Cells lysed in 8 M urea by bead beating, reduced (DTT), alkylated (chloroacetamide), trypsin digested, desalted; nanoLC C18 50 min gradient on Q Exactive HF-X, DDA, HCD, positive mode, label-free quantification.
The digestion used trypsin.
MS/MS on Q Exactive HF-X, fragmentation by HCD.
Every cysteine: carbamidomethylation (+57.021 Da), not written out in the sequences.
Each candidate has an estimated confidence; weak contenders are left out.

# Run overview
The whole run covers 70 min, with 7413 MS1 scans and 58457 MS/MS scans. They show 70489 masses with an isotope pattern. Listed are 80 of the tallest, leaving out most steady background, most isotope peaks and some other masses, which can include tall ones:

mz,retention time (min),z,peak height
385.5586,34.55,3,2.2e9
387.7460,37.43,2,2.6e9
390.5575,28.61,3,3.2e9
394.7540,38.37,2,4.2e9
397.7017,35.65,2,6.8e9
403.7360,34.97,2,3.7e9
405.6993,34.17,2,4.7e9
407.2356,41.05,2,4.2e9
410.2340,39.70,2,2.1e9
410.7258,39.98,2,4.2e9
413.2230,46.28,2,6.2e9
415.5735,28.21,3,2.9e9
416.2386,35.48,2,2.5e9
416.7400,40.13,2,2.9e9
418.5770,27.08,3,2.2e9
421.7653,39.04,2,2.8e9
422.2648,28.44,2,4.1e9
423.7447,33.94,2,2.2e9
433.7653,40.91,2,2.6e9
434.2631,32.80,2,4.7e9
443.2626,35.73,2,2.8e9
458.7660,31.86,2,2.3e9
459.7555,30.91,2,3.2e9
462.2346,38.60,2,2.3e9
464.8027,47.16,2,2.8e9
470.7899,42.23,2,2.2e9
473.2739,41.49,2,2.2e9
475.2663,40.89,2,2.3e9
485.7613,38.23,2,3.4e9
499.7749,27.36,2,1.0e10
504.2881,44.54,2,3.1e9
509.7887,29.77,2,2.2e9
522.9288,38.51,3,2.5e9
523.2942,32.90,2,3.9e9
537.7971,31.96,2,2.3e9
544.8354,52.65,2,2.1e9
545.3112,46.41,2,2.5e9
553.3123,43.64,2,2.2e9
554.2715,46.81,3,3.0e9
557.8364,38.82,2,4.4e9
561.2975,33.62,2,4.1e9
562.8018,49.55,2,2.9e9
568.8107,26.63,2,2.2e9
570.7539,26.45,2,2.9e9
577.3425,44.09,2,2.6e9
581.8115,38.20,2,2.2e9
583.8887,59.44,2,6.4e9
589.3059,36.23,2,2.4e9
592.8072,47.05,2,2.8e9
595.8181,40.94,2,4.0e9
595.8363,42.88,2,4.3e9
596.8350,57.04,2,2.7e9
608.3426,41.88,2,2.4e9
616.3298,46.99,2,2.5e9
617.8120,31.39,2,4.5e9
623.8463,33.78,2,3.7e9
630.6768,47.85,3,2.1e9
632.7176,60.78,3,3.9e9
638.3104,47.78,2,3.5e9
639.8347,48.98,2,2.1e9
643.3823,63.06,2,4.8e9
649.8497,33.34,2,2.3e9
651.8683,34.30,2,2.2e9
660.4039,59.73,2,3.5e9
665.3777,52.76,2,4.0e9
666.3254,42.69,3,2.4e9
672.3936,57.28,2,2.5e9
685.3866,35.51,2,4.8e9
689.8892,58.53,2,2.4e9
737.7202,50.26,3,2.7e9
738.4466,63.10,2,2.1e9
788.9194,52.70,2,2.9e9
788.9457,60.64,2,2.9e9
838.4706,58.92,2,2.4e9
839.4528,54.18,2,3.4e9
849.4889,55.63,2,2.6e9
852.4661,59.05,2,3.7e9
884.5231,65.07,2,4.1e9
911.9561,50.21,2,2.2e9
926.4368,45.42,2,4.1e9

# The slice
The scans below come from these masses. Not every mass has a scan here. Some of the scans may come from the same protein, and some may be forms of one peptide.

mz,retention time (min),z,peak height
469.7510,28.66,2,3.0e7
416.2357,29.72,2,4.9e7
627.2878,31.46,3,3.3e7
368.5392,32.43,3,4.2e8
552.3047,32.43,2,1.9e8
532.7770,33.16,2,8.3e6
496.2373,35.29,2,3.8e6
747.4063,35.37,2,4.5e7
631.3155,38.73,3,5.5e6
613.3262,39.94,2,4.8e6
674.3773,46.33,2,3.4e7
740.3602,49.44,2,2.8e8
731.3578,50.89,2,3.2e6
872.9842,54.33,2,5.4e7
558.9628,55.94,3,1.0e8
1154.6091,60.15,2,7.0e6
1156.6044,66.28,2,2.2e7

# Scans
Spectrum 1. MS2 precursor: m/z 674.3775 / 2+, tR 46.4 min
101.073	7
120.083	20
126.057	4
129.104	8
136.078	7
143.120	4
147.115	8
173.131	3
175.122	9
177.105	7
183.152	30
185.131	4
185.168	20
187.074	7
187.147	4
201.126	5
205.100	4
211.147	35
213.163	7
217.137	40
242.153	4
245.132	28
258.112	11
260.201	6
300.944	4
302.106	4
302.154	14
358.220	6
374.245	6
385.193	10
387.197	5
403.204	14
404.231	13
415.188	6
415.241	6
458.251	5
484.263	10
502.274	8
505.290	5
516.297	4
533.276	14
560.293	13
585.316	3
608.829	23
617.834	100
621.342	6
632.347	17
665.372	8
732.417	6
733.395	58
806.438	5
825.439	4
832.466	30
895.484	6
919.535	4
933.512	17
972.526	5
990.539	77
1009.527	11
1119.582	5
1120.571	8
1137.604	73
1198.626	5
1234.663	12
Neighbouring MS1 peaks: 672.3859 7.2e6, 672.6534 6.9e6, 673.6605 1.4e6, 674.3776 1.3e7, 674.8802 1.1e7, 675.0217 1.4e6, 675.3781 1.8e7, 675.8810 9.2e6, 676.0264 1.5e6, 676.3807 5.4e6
Interpreted peaks:
imm. Q 101.073
imm. F 120.083
TV-CO internal 173.131
y1 175.122
FG-CO internal 177.105
a2 183.152
TV internal 201.126
FG internal 205.100
b2 211.147
PF-CO internal 217.137
PF internal 245.132
PFG internal 302.154
b3 358.220
PFGT internal 403.204
y3 404.231
b4 415.241
y8-H2O++ 458.251
PFGTV internal 502.274
y4 533.276
y11-H2O++ 608.829
y11++ 617.834
y5 632.347
prec-H2O++ 665.372
y6 733.395
y7 832.466
y8 933.512
y9-H2O 972.526
y9 990.539
y10-NH3 1120.571
y10 1137.604
y11 1234.663
ID: IPFGTVTVETQR - 99%

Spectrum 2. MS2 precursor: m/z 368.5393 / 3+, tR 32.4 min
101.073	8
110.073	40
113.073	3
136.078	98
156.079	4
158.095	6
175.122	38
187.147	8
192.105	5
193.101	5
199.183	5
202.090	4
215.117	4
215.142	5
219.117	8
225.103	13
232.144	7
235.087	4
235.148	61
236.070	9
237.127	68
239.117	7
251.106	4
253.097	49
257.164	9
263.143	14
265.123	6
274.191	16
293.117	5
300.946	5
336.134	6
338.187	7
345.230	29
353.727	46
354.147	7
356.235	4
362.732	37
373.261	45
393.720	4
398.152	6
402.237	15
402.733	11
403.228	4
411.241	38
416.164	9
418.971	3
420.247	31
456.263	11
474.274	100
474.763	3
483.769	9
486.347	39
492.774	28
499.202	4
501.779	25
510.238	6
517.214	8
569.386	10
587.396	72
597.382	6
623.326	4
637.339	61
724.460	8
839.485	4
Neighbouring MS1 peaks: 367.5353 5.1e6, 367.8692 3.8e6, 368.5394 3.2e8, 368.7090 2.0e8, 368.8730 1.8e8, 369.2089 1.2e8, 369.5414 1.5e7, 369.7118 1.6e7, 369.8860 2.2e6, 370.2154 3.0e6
Interpreted peaks:
imm. H 110.073
imm. Y 136.078
y1-NH3 158.095
y1 175.122
TI-CO internal 187.147
TI internal 215.142
DH-CO internal 225.103
a2 237.127
HT internal 239.117
DH internal 253.097
y2-NH3 257.164
b2 265.123
y2 274.191
DHT-H2O internal 336.134
y6-H2O++ 353.727
DHT internal 354.147
y3-NH3 356.235
y6++ 362.732
y3 373.261
y7-H2O++ 411.241
YDH internal 416.164
y7++ 420.247
y4 486.347
y8-H2O++ 492.774
b4-H2O 499.202
y8++ 501.779
b4 517.214
y5-H2O 569.386
y5 587.396
y6 724.460
y7 839.485
ID: TYDHTIVVR - 99%

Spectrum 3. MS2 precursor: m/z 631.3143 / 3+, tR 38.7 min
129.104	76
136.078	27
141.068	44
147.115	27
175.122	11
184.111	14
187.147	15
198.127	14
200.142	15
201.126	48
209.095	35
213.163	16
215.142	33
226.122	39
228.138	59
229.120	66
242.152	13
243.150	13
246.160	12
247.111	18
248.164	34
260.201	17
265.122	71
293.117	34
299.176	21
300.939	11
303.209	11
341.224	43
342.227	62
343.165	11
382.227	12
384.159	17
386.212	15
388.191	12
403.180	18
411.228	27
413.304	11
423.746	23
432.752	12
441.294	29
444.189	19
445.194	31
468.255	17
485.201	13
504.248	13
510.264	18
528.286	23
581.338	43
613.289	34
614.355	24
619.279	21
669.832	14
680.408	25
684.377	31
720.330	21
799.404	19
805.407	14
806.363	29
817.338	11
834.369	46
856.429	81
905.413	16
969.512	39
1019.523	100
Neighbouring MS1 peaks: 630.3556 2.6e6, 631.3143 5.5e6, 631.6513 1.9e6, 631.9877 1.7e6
Interpreted peaks: none made
ID: no confident match

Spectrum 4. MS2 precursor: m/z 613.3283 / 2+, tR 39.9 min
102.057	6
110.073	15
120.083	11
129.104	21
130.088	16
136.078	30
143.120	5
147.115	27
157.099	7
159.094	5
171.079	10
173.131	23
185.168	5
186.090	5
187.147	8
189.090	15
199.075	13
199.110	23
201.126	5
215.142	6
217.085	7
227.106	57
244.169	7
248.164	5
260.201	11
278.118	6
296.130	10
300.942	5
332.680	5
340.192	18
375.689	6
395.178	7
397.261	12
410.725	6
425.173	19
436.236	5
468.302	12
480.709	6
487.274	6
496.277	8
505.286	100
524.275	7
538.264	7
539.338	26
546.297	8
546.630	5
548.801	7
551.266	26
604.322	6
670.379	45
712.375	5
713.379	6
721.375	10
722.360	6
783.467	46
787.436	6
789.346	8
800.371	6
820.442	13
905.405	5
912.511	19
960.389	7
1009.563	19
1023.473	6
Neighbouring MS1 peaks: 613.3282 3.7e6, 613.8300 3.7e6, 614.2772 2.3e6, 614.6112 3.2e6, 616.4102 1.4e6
Interpreted peaks:
a1 102.057
imm. H 110.073
y1-H2O 129.104
y1-NH3 130.088
y1 147.115
a2 189.090
b2-H2O 199.075
PE-CO internal 199.110
b2 217.085
PE internal 227.106
y2 260.201
b3-H2O 296.130
PEL internal 340.192
y3 397.261
b4-H2O 425.173
y4 468.302
y9-H2O++ 496.277
y9++ 505.286
b5-H2O 538.264
y5 539.338
y10++ 548.801
prec-H2O++ 604.322
y6 670.379
y7 783.467
y8 912.511
y9 1009.563
ID: ESPELMAAHLK - 99%

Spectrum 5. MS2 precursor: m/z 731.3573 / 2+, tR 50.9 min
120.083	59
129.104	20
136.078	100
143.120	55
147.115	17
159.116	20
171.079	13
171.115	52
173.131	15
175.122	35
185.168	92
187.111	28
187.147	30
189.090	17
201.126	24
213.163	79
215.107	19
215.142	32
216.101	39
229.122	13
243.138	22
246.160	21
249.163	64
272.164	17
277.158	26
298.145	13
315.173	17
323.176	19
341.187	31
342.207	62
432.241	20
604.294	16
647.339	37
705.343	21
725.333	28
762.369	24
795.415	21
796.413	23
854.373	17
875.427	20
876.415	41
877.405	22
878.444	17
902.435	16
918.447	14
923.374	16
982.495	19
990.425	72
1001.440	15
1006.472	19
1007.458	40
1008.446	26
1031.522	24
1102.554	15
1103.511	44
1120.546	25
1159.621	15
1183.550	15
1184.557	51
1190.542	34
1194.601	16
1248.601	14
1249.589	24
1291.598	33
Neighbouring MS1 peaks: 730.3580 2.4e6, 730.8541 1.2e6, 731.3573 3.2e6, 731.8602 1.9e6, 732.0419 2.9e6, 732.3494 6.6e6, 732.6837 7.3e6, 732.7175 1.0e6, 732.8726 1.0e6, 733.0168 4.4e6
Interpreted peaks:
a2 143.120
b2 171.115
y1 175.122
y2 246.160
b3 272.164
SID[Dehydrated] internal 298.145
b4-H2O 341.187
y3 432.241
y5 604.294
y6 705.343
y9 990.425
y10 1103.511
y11 1190.542
y12 1291.598
ID: AVTSID[Dehydrated]GMTGDWAR - 80%

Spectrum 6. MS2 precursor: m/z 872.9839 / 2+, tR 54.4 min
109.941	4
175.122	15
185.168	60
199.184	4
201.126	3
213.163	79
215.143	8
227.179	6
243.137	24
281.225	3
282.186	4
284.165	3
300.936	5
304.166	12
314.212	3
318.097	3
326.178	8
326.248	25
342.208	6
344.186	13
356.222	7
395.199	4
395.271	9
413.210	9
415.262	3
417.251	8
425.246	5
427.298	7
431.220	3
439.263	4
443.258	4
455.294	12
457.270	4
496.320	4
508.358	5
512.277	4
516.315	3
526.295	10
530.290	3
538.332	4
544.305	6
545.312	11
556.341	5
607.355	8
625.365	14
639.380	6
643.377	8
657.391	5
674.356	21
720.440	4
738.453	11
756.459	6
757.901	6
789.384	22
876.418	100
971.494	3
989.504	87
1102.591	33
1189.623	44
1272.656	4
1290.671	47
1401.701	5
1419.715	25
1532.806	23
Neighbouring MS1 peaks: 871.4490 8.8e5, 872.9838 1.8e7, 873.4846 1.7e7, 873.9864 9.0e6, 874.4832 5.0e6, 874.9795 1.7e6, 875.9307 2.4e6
Interpreted peaks:
y1 175.122
a2 185.168
IL-CO internal 199.184
SL internal 201.126
b2 213.163
LE-CO internal 215.143
IL internal 227.179
LE internal 243.137
y2 304.166
SLL internal 314.212
LET-H2O internal 326.178
b3 326.248
LET internal 344.186
ILE internal 356.222
TSLL internal 415.262
y3 417.251
a4 427.298
LETS internal 431.220
b4 455.294
ILET internal 457.270
b5-H2O 538.332
y4 545.312
b5 556.341
b6-H2O 625.365
b6 643.377
y5 674.356
b7-H2O 738.453
b7 756.459
y13-H2O++ 757.901
y6 789.384
y7 876.418
y8-H2O 971.494
y8 989.504
y9 1102.591
y10 1189.623
y11-H2O 1272.656
y11 1290.671
y12-H2O 1401.701
y12 1419.715
y13 1532.806
ID: VILETSLLSDEQIER - 99%

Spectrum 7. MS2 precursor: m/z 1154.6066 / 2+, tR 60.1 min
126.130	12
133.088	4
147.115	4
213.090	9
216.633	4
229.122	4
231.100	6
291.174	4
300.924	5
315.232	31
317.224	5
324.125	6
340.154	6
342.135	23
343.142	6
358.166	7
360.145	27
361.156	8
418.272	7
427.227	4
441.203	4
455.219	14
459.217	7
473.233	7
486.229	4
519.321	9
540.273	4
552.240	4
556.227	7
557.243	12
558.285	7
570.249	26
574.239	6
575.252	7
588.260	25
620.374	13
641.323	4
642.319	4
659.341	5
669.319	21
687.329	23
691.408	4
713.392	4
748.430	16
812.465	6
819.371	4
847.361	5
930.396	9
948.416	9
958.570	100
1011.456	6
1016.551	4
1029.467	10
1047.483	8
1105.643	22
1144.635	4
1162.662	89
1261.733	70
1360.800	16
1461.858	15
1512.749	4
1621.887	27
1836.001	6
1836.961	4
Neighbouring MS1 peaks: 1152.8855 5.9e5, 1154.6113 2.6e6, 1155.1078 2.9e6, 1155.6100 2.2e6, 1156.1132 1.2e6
Interpreted peaks:
y1 147.115
b2-H2O 213.090
ID internal 229.122
b2 231.100
y3 317.224
EID-H2O internal 340.154
b3-H2O 342.135
EID internal 358.166
b3 360.145
y4 418.272
b4-H2O 455.219
TEID internal 459.217
b4 473.233
y5 519.321
b5-H2O 570.249
b5 588.260
y6 620.374
b6-H2O 669.319
b6 687.329
y7 691.408
y8 748.430
a7 819.371
b7 847.361
b8-H2O 930.396
b8 948.416
y10 958.570
b9-H2O 1029.467
b9 1047.483
y11 1105.643
y12 1162.662
y13 1261.733
y14 1360.800
y15 1461.858
y16 1621.887
ID: ETEIDVCTVVGFPLGATTTAVK - 99%

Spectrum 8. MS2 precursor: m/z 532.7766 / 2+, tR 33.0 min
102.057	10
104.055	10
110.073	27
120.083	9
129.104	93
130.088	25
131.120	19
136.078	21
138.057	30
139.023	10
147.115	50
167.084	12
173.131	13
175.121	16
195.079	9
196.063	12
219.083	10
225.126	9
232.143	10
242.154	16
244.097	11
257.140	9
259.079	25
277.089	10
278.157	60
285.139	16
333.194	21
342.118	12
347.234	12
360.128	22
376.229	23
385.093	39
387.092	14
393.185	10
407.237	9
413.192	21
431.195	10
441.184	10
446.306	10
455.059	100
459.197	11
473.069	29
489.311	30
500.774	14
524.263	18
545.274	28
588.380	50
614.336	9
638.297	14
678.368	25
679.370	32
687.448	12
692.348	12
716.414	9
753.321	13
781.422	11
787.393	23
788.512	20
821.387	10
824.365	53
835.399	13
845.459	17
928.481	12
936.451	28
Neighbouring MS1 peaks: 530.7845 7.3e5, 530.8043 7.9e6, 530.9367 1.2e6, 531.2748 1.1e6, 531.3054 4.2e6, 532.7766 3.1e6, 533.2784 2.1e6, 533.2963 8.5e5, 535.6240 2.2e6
Interpreted peaks:
imm. M 104.055
y1-H2O 129.104
y1-NH3 130.088
y1 147.115
y2 278.157
y3 393.185
prec-NH3++ 524.263
b7 787.393
y7 835.399
y8 936.451
ID: KTDDVIDMK - 99%

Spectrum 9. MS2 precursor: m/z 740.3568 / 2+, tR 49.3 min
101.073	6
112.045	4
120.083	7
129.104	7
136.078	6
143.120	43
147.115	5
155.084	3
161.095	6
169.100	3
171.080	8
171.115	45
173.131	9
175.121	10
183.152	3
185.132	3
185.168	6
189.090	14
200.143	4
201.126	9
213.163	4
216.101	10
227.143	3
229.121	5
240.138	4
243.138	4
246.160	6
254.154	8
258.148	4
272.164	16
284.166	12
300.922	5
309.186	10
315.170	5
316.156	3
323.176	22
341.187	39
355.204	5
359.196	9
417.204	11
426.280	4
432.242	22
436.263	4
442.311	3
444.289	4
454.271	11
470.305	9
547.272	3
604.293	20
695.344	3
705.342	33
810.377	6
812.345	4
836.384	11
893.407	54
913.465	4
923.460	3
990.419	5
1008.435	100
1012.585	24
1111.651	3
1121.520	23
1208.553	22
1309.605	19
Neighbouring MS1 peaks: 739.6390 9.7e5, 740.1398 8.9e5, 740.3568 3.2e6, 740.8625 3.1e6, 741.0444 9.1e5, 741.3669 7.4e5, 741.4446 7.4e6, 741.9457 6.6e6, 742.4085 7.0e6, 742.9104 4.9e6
Interpreted peaks:
a2 143.120
TS-CO internal 161.095
TS-H2O internal 171.080
b2 171.115
VT-CO internal 173.131
y1 175.121
TS internal 189.090
VT internal 201.126
ID internal 229.121
y2 246.160
b3-H2O 254.154
b3 272.164
SID internal 316.156
b4-H2O 341.187
b4 359.196
TSID internal 417.204
y3 432.242
b5-H2O 454.271
y4 547.272
y5 604.293
y6 705.342
y7 836.384
y8 893.407
y9-H2O 990.419
y9 1008.435
y10 1121.520
y11 1208.553
y12 1309.605
ID: AVTSIDGMTGDWAR - 99%

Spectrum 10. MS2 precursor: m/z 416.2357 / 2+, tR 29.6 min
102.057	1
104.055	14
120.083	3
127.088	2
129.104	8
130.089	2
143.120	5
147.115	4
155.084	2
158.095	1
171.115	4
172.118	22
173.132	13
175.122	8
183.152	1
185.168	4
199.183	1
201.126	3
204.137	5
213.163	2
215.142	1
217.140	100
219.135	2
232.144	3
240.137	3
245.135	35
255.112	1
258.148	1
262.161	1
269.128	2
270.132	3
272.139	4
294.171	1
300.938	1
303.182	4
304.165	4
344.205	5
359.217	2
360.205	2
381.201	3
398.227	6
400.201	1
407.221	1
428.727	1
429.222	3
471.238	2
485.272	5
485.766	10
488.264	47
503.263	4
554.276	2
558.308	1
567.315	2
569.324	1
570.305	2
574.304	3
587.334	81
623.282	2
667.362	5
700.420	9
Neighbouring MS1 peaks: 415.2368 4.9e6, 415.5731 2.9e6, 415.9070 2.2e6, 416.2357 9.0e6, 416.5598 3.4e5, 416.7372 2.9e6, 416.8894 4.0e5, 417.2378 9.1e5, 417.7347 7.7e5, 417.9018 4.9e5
Interpreted peaks:
imm. M 104.055
VA-CO internal 143.120
y1-NH3 158.095
VA internal 171.115
y1 175.122
IV-CO internal 185.168
IV internal 213.163
a2 217.140
b2 245.135
y2-NH3 272.139
y6++ 294.171
b3 344.205
y3 360.205
y4-NH3 400.201
y5-NH3 471.238
y5 488.264
y6-NH3 570.305
y6 587.334
y7 700.420
ID: MIVAGANR - 99%

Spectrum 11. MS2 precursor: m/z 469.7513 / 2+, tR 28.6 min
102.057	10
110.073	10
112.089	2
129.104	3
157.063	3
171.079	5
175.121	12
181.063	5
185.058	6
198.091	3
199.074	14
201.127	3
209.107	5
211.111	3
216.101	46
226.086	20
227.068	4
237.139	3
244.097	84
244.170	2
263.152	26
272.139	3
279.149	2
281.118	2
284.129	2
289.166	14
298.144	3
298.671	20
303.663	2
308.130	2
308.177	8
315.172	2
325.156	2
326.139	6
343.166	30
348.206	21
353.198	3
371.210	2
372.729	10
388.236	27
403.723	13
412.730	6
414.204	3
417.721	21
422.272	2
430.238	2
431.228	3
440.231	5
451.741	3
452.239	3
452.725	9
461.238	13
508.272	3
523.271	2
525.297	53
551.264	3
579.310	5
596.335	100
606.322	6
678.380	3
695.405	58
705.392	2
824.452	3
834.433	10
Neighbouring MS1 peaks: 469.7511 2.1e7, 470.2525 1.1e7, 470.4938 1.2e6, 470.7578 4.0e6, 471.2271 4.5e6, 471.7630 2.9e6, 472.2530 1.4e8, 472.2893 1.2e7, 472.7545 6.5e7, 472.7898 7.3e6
Interpreted peaks:
imm. E 102.057
imm. H 110.073
imm. R-NH3 112.089
y1 175.121
AH internal 209.107
a2 216.101
b2-H2O 226.086
b2-NH3 227.068
HV internal 237.139
b2 244.097
y4++ 263.152
y2-NH3 272.139
y2 289.166
y5++ 298.671
VAH internal 308.177
a3 315.172
b3-H2O 325.156
b3-NH3 326.139
b3 343.166
y6++ 348.206
y3-NH3 371.210
y3 388.236
y7-H2O++ 403.723
y7++ 412.730
b4 414.204
prec-NH3++ 461.238
y4-NH3 508.272
a5 523.271
y4 525.297
b5 551.264
y5-NH3 579.310
y5 596.335
y6-NH3 678.380
y6 695.405
y7 824.452
ID: NEVAHVNR - 99%

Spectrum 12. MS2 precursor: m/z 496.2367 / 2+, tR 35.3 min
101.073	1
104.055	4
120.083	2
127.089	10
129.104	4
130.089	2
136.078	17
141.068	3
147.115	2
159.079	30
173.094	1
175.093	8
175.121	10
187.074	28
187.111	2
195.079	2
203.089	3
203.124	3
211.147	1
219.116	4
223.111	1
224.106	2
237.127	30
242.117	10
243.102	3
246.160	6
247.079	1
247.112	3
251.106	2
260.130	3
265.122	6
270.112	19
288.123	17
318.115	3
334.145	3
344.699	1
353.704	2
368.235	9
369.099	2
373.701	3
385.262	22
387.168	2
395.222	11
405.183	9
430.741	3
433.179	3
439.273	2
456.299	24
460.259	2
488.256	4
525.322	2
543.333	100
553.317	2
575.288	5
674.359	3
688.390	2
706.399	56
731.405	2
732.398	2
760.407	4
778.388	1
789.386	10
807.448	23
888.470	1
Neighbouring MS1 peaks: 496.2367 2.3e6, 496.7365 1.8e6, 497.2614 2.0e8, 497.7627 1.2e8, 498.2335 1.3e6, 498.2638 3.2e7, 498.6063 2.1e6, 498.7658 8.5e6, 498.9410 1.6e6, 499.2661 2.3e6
Interpreted peaks:
imm. M 104.055
a2 175.093
y1 175.121
b2 203.089
y2 246.160
b3 318.115
y4 460.259
y5 575.288
y6 674.359
y7 789.386
ID: AMDVDVDAR - 90%

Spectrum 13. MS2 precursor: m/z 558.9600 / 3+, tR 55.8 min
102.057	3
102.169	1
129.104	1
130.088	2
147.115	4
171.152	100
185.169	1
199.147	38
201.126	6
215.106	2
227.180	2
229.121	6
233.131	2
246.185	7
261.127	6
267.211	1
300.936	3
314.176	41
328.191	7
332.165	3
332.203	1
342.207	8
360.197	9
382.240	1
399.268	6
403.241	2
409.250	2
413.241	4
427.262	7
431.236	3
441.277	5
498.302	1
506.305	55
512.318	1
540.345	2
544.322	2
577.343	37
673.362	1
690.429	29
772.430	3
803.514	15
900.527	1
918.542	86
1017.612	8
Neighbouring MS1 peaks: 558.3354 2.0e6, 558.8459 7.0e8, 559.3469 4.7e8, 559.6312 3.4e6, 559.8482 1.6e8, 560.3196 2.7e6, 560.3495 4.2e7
Interpreted peaks: none made
ID: unidentified

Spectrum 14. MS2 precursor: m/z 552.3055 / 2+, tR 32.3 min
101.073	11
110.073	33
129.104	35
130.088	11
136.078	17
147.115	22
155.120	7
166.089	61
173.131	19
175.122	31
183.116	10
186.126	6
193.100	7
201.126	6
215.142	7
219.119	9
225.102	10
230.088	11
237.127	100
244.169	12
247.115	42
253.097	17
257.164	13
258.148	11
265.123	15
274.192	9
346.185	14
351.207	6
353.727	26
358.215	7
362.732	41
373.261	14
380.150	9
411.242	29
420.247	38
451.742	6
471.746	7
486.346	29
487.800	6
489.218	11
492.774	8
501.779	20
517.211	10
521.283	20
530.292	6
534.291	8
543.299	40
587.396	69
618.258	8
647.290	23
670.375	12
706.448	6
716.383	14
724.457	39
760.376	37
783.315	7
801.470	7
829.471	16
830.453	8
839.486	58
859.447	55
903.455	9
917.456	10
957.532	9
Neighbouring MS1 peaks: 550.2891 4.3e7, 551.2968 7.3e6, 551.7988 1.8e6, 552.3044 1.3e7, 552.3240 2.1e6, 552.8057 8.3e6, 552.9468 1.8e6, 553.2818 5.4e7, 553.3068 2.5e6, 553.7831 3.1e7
The same neutral mass as scan 2, at another charge and at about the same time. Recurring here: that scan's y3, y4, y5, y6, y6++, y7, y7++ and y8++.
Interpreted peaks:
imm. H 110.073
imm. Y 136.078
y1 175.122
TI internal 215.142
DH-CO internal 225.102
a2 237.127
DH internal 253.097
y2-NH3 257.164
b2 265.123
y2 274.192
y6-H2O++ 353.727
y6++ 362.732
y3 373.261
b3 380.150
y7-H2O++ 411.242
y7++ 420.247
y4 486.346
a4 489.218
y8-H2O++ 492.774
y8++ 501.779
b4 517.211
prec-H2O++ 543.299
y5 587.396
b5 618.258
y6-H2O 706.448
y6 724.457
y7 839.486
ID: TYDHTIVVR - 99%
Probable second peptide in the scan: VM[Oxidation]VICENPK, charge 2, m/z 553.28; its peaks: y1 147.115, y2 244.169, b2 247.115, b3 346.185, y3 358.215, y5 647.290, y6 760.376, y7 859.447

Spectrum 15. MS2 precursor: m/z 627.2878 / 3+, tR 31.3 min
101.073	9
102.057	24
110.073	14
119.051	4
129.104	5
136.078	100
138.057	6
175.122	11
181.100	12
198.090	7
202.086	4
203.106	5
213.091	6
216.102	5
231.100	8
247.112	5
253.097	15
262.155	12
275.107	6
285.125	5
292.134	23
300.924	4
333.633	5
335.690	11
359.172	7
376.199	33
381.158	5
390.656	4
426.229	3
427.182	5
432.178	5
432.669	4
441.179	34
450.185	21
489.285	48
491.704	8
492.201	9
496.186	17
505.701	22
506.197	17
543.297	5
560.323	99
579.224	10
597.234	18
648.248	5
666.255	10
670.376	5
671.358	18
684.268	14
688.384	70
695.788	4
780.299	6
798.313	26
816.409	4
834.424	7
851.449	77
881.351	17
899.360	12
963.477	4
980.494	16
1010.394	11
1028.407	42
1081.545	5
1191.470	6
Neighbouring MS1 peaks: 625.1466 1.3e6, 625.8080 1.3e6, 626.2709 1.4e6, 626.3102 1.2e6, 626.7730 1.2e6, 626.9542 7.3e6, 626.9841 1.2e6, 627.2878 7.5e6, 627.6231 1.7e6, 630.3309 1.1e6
Interpreted peaks: none made
ID: unknown

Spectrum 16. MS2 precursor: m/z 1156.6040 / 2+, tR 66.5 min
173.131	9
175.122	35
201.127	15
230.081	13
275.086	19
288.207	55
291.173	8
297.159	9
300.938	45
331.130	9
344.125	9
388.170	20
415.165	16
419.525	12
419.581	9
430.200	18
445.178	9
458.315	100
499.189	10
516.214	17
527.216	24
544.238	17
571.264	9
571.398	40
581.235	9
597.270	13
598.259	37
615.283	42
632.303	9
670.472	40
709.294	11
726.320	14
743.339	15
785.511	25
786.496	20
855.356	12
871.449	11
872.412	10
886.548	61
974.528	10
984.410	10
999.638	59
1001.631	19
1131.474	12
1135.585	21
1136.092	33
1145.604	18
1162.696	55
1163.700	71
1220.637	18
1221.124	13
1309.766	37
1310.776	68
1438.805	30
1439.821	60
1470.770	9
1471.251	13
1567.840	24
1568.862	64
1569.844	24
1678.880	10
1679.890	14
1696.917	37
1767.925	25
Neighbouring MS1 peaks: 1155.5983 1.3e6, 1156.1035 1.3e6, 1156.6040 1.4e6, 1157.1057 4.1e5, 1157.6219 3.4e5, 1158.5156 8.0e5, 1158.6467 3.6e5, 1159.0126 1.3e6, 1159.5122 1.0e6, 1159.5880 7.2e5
Interpreted peaks: none made
ID: none found

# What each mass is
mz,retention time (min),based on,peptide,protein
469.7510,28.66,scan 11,NEVAHVNR,guaA
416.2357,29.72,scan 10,MIVAGANR,deoC
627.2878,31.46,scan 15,unknown,-
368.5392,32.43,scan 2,TYDHTIVVR,guaA
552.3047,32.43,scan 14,TYDHTIVVR,guaA
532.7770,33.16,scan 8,KTDDVIDMK,LuxR family transcriptional regulator (A0A1D2L200)
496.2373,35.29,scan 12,AMDVDVDAR,DUF2087 domain-containing protein (A0A1D2LYK4)
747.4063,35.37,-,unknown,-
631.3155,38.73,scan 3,unknown,-
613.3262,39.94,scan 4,ESPELMAAHLK,DUF2087 domain-containing protein (A0A1D2LYK4)
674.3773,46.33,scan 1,IPFGTVTVETQR,Lin0512 family protein (A0A1D2LSB8)
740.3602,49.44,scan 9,AVTSIDGMTGDWAR,guaA
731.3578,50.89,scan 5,AVTSID[Dehydrated]GMTGDWAR (uncertain),"guaA, if the peptide is right"
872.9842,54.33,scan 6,VILETSLLSDEQIER,deoC
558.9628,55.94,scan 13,unknown,-
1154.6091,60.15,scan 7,ETEIDVCTVVGFPLGATTTAVK,deoC
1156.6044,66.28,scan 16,unknown,-

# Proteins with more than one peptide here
- Scans 2, 9, 11 and 14: 3 peptides of GMP synthase [glutamine-hydrolyzing] (guaA, A0A1D2LS55). These scans cover residues 451-473 and 488-495 of its 511 residues. Scan 5 may belong here too.
- Scans 4 and 12: 2 peptides of DUF2087 domain-containing protein (CNY62_00395, A0A1D2LYK4). These scans cover residues 37-47 and 137-145 of its 239 residues.
- Scans 6, 7 and 10: 3 peptides of Deoxyribose-phosphate aldolase (deoC, A0A1D2KKX9). These scans cover residues 52-73, 125-139 and 196-203 of its 214 residues.